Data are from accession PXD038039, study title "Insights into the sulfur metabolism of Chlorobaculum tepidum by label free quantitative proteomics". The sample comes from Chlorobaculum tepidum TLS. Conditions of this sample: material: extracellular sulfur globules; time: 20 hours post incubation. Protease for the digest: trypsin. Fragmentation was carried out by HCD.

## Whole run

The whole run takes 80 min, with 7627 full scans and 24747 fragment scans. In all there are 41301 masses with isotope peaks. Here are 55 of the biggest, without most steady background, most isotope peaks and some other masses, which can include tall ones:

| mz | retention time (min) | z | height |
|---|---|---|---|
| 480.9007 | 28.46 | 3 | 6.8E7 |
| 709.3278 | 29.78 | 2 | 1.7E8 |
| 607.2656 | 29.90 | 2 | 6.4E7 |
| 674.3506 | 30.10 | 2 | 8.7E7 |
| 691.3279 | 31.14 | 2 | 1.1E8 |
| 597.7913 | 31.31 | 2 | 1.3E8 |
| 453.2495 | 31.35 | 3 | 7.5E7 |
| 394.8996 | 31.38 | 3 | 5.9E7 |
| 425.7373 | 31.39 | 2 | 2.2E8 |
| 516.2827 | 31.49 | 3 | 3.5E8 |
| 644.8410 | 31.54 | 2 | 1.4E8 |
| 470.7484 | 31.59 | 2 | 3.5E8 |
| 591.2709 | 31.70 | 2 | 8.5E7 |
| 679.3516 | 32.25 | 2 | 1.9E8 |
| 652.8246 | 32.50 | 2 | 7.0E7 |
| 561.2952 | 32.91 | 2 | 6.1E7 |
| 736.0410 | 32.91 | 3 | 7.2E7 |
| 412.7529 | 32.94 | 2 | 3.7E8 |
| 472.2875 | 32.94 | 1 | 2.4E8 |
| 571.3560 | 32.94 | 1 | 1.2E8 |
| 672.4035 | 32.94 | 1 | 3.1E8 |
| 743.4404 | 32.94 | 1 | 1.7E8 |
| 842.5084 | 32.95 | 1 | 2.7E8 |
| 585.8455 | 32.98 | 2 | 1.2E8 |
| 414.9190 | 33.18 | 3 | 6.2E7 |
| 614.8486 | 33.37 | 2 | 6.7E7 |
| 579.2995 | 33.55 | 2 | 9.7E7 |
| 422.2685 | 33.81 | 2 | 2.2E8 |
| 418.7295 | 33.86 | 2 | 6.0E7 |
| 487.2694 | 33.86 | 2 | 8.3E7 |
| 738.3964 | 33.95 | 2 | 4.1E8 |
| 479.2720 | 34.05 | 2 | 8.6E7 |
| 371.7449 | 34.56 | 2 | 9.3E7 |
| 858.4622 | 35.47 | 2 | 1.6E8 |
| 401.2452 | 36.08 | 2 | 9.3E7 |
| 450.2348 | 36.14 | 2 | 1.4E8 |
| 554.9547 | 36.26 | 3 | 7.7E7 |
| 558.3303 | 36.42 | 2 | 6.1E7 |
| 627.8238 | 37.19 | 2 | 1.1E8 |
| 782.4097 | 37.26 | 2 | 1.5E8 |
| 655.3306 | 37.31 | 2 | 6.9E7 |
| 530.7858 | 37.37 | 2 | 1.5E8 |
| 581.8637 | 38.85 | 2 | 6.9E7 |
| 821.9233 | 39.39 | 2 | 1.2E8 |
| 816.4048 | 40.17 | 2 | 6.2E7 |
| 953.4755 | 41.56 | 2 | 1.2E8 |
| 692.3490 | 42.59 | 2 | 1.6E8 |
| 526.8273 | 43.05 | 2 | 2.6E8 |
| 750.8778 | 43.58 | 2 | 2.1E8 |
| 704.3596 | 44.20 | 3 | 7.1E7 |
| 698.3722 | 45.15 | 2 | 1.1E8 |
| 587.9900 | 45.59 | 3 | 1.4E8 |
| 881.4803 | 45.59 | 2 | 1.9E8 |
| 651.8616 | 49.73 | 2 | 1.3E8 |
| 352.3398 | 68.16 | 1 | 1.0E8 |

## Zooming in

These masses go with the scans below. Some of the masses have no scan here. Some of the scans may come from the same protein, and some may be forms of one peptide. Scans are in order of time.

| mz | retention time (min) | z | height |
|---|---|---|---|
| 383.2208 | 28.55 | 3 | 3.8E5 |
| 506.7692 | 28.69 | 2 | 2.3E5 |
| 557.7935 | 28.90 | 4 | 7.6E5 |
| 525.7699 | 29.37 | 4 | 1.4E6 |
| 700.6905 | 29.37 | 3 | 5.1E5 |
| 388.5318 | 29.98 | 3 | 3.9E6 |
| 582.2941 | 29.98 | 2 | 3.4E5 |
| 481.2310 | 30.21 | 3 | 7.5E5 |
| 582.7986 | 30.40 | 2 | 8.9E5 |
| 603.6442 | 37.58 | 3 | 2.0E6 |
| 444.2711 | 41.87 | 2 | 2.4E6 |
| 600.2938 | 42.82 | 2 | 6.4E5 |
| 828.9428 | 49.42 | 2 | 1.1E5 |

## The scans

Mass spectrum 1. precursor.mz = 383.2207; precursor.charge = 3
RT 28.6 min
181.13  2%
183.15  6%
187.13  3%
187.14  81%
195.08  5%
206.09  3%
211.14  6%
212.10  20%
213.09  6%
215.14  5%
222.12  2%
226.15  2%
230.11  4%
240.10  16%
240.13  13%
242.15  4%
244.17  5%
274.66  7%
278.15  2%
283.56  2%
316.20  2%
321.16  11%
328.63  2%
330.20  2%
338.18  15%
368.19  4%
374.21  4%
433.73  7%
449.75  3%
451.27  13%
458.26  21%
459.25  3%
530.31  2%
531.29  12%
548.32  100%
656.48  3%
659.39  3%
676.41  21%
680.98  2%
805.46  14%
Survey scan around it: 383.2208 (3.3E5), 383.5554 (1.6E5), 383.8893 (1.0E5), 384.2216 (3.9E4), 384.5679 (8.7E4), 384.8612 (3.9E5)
Candidates, best first:
* TLQEKPLYR	0.99
Ions assigned:
183.15: int PL-CO
187.14: a2+
211.14: int PL
215.14: b2+
226.15: int KP
242.15: int LQ
274.66: y4++
321.16: y2-NH3+
330.20: y5-NH3++
338.18: y2+
374.21: int PLY
451.27: y3+
458.26: y7-H2O++
530.31: y4-H2O+
531.29: y4-NH3+
548.32: y4+
659.39: y5-NH3+
676.41: y5+
805.46: y6+

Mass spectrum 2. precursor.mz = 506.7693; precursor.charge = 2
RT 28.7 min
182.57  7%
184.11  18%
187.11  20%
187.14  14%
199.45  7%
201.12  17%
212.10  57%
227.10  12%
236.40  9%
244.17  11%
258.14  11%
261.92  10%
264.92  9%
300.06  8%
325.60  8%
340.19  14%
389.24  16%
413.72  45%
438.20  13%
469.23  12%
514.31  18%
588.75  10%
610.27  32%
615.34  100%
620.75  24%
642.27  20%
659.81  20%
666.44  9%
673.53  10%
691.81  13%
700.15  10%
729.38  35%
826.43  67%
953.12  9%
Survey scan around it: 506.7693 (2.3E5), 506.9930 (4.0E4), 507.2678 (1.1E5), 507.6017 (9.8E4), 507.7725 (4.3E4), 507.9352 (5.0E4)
Candidates, best first:
* SVPNPEIEK	0.99
Ions assigned:
184.11: int PN-CO
187.11: b2+
212.10: int PN
227.10: int PE
258.14: y2-H2O+
340.19: int PEI
389.24: y3+
413.72: y7++
438.20: int PNPE
469.23: int PEIE
615.34: y5+
729.38: y6+
826.43: y7+

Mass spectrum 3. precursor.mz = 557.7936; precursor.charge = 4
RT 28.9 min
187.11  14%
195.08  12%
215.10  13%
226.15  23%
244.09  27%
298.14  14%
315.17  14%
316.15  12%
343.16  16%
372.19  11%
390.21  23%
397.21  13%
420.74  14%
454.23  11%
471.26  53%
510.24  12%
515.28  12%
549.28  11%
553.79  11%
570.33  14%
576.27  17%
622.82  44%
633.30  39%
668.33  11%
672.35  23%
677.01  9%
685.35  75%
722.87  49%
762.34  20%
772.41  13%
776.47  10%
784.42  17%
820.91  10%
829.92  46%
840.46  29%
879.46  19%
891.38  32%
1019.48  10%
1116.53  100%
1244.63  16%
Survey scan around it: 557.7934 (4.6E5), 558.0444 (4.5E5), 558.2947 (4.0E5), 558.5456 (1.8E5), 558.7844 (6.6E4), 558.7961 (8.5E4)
Candidates, best first:
* KAGDVVDVTVKPKEEGGETNR	0.99
Ions assigned:
187.11: int DV-CO
215.10: int DV
226.15: int KP
244.09: int AGD
298.14: int DVT-H2O
316.15: int DVT
343.16: int AGDV
372.19: b4+
390.21: y3+
454.23: b5-NH3+
471.26: b5+
510.24: y9++
515.28: y14+++
570.33: b6+
576.27: y5+
622.82: y11++
633.30: y6+
668.33: b7-NH3+
672.35: y12++
677.01: y19+++
685.35: b7+
722.87: y13++
762.34: y7+
772.41: y14++
784.42: b8+
820.91: y15-H2O++
829.92: y15++
879.46: y16++
891.38: y8+
1019.48: y9+
1116.53: y10+
1244.63: y11+

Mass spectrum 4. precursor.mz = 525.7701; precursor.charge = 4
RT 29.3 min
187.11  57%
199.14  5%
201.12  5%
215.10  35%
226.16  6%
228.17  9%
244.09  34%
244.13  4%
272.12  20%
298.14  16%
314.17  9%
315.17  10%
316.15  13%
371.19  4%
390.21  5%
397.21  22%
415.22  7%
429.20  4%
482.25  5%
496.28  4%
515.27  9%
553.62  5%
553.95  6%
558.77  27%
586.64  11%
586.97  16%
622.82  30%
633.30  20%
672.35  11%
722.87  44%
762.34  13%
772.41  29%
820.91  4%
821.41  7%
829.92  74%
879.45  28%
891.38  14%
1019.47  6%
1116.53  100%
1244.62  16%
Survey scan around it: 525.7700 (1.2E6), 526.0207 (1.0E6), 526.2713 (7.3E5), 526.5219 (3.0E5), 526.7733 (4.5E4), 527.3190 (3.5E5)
Relative to scan 3, the neutral mass is about 128.09 Da lighter. Shared peaks include scan 3's y11+, y11++, y12++, y13++, y14++, y14+++, y15++ and y16++. Shifted by that mass: scan 3's b4+ to 244.09 (b3+ here).
Candidates, best first:
* AGDVVDVTVKPKEEGGETNR	0.99
Ions assigned:
187.11: int DV-CO
199.14: int VV
201.12: int VT
215.10: int DV
226.16: int KP
228.17: int VK
244.09: b3+
272.12: int GDV
298.14: int DVT-H2O
314.17: int DVV
316.15: int DVT
371.19: int GDVV
390.21: y3+
415.22: int VDVT
429.20: int DVVD
482.25: y13+++
515.27: y14+++
553.62: y15+++
553.95: y15+++ isotope
558.77: y10++
586.64: y16+++
586.97: y16+++ isotope
622.82: y11++
633.30: y6+
672.35: y12++
722.87: y13++
762.34: y7+
772.41: y14++
820.91: y15-H2O++
821.41: y15-NH3++
829.92: y15++
879.45: y16++
891.38: y8+
1019.47: y9+
1116.53: y10+
1244.62: y11+

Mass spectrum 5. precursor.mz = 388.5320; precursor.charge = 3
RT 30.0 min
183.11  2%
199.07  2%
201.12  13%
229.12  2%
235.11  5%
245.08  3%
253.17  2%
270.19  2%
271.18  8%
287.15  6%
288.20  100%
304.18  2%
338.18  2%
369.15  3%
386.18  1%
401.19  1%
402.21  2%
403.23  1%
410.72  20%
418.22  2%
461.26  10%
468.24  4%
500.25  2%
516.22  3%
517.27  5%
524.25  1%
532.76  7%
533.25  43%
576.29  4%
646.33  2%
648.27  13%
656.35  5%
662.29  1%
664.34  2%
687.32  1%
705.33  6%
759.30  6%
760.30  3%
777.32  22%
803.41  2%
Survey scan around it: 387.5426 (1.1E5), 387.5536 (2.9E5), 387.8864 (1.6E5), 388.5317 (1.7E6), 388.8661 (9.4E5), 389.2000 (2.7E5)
Candidates, best first:
* VEDFRNDIR	0.99
Ions assigned:
201.12: a2+
229.12: b2+
245.08: int ED
270.19: y2-H2O+
271.18: y2-NH3+
288.20: y2+
304.18: int FR
386.18: int RND
402.21: y6-NH3++
403.23: y3+
410.72: y6++
418.22: int FRN
468.24: y7++
500.25: y4-NH3+
517.27: y4+
524.25: y8-NH3++
532.76: y8++
533.25: int DFRN
656.35: y5-NH3+
803.41: y6-NH3+

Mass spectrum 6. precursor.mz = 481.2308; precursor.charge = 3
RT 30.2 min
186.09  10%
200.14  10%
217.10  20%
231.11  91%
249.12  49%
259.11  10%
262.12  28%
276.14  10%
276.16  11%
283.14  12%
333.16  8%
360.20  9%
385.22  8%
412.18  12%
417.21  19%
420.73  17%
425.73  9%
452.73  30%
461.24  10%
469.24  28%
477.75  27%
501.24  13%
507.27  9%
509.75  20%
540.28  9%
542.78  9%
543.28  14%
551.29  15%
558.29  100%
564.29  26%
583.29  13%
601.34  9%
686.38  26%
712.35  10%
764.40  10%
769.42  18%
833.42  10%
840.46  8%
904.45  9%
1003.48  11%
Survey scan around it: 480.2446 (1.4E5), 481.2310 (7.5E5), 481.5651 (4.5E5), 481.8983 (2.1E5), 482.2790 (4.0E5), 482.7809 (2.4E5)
Candidates, best first:
* EFFNAM[+15.9949]KPNAEK	0.99
Ions assigned:
249.12: a2+
259.11: b2-H2O+
262.12: int FN
276.14: int M[+15.9949]K
276.16: y2+
283.14: int PNA
333.16: int FNA
385.22: y7-CH4SO++
412.18: int PNAE
417.21: y7++
420.73: y8-CH4SO++
452.73: y8++
461.24: y4+
477.75: y9-CH4SO++
501.24: y9-NH3++
509.75: y9++
540.28: y5-H2O+
551.29: y10-CH4SO++
558.29: y5+
583.29: y10++
686.38: y6+
769.42: y7-CH4SO+
833.42: y7+
840.46: y8-CH4SO+
904.45: y8+

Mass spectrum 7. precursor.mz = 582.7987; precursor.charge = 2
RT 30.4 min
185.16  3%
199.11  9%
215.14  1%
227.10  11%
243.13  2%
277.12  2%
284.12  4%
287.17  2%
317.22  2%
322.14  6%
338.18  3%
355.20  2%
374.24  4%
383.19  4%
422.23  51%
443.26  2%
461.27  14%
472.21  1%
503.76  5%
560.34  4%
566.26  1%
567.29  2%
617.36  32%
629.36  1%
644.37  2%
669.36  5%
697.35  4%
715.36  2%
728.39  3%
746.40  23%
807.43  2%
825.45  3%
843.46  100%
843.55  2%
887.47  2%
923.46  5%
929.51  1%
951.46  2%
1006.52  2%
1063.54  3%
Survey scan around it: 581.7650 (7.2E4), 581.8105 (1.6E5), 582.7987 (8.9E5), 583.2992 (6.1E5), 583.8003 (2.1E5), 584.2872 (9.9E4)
Candidates, best first:
* TGYPEGVSGGIK	0.99
Ions assigned:
199.11: int PE-CO
227.10: int PE
284.12: int PEG
317.22: y3+
322.14: b3+
374.24: y4+
383.19: int PEGV
422.23: y9++
443.26: y5-H2O+
461.27: y5+
503.76: y10++
560.34: y6+
617.36: y7+
728.39: y8-H2O+
746.40: y8+
825.45: y9-H2O+
843.46: y9+
1006.52: y10+
1063.54: y11+

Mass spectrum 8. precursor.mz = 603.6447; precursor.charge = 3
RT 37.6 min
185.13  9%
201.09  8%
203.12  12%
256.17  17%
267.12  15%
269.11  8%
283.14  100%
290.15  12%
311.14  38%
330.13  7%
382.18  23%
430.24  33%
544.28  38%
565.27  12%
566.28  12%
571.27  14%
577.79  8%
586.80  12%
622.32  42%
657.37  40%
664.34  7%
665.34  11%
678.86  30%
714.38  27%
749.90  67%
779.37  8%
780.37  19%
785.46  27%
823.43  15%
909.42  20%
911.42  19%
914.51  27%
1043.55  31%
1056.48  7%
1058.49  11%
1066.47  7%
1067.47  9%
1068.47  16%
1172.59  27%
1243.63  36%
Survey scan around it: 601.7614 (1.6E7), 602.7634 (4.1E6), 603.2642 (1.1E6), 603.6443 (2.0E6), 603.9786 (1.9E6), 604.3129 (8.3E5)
Candidates, best first:
* YFAAIAEEEKINPASR	0.99
Ions assigned:
185.13: int AI
201.09: int AE
256.17: int AAI
283.14: a2+
290.15: int FAA
311.14: b2+
330.13: int AEE
382.18: b3+
430.24: y4+
544.28: y5+
577.79: y10-H2O++
586.80: y10++
622.32: y11++
657.37: y6+
678.86: y12++
714.38: y13++
749.90: y14++
785.46: y7+
823.43: y15++
914.51: y8+
1043.55: y9+
1172.59: y10+
1243.63: y11+

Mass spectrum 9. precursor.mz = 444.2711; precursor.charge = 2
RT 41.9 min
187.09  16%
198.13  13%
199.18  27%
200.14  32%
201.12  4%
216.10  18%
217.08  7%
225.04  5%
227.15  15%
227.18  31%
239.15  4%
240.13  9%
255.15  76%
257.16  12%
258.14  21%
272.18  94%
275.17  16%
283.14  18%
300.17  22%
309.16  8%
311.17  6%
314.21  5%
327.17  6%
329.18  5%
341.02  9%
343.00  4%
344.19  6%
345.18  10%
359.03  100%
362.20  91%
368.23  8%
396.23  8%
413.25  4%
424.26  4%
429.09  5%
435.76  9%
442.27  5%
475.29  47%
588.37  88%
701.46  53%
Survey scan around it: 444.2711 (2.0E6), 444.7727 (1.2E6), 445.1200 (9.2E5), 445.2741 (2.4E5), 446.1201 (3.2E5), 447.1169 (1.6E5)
Candidates, best first:
* WLLISQK	0.99
Ions assigned:
199.18: int LL-CO
201.12: int IS
216.10: int SQ
227.18: int LL
257.16: y2-H2O+
258.14: y2-NH3+
272.18: a2+
275.17: y2+
300.17: b2+
311.17: int ISQ-H2O
314.21: int LIS
329.18: int ISQ
344.19: y3-H2O+
345.18: y3-NH3+
362.20: y3+
413.25: b3+
435.76: p-NH3++
442.27: int LISQ
475.29: y4+
588.37: y5+
701.46: y6+

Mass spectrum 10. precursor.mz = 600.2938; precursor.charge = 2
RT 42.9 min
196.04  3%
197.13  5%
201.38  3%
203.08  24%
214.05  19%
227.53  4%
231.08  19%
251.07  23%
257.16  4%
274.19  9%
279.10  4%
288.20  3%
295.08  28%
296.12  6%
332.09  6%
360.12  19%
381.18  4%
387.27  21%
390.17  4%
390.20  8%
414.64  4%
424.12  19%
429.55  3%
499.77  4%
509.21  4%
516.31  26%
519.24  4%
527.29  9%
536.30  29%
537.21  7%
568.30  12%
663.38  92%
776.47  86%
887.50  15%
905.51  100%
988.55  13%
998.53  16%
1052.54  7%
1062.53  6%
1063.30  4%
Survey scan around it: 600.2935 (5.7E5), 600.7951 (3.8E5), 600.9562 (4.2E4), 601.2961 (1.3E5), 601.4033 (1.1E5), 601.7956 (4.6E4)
Candidates, best first:
* M[+15.9949]M[+15.9949]EIFELVR	0.99
Ions assigned:
231.08: b2-CH4SO+
257.16: y2-NH3+
274.19: y2+
295.08: b2+
360.12: b3-CH4SO+
387.27: y3+
390.17: int M[+15.9949]EI
390.20: int EIF
424.12: b3+
509.21: a4+
516.31: y4+
537.21: b4+
568.30: p-CH4SO++
663.38: y5+
776.47: y6+
887.50: y7-H2O+
905.51: y7+
988.55: y8-CH4SO+
1052.54: y8+

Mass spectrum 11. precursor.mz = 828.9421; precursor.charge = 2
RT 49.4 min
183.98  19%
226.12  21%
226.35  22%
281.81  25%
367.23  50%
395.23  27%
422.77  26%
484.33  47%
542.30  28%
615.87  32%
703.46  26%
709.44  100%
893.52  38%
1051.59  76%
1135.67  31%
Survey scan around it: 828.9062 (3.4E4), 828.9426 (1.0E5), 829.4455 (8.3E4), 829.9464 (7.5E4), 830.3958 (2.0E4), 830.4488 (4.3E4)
Candidates, best first:
* [-17.0265]-QVALFSATM[+15.9949]PQPIVR	0.90
Ions assigned:
367.23: a4+
395.23: b4+
484.33: y4+
542.30: b5+
709.44: y6+
893.52: y8-CH4SO+
1051.59: y10-CH4SO+

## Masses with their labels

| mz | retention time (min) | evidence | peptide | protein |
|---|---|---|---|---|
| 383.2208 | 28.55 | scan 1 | TLQEKPLYR | Uncharacterized protein (Q8KFV7) |
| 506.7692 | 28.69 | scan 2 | SVPNPEIEK | Uncharacterized protein (Q8KFV7) |
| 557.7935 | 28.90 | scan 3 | KAGDVVDVTVKPKEEGGETNR | tig |
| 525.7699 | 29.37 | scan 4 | AGDVVDVTVKPKEEGGETNR | tig |
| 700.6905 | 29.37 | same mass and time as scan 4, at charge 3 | AGDVVDVTVKPKEEGGETNR | tig |
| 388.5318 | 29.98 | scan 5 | VEDFRNDIR | tig |
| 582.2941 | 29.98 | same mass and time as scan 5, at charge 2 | VEDFRNDIR | tig |
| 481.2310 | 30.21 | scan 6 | EFFNAM[+15.9949]KPNAEK | tig |
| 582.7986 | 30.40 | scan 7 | TGYPEGVSGGIK | ftsA |
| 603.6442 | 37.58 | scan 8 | YFAAIAEEEKINPASR | tig |
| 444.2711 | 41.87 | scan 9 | WLLISQK | tig |
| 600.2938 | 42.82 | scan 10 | M[+15.9949]M[+15.9949]EIFELVR | ftsA |
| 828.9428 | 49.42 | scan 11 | [-17.0265]-QVALFSATM[+15.9949]PQPIVR | deaD-1 |

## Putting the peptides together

- Scans 1 and 2: 2 peptides of Uncharacterized protein (CT0213, Q8KFV7). These scans cover residues 133-141 and 349-357 of its 375 residues.
- Scans 3, 4, 5, 6, 8 and 9: 6 peptides of Trigger factor (tig, Q8KB57). These scans cover residues 74-89, 206-226, 258-266, 329-340 and 344-350 of its 426 residues.
- Scans 7 and 10: 2 peptides of Cell division protein FtsA (ftsA, Q8KGD7). These scans cover residues 307-315 and 357-368 of its 447 residues.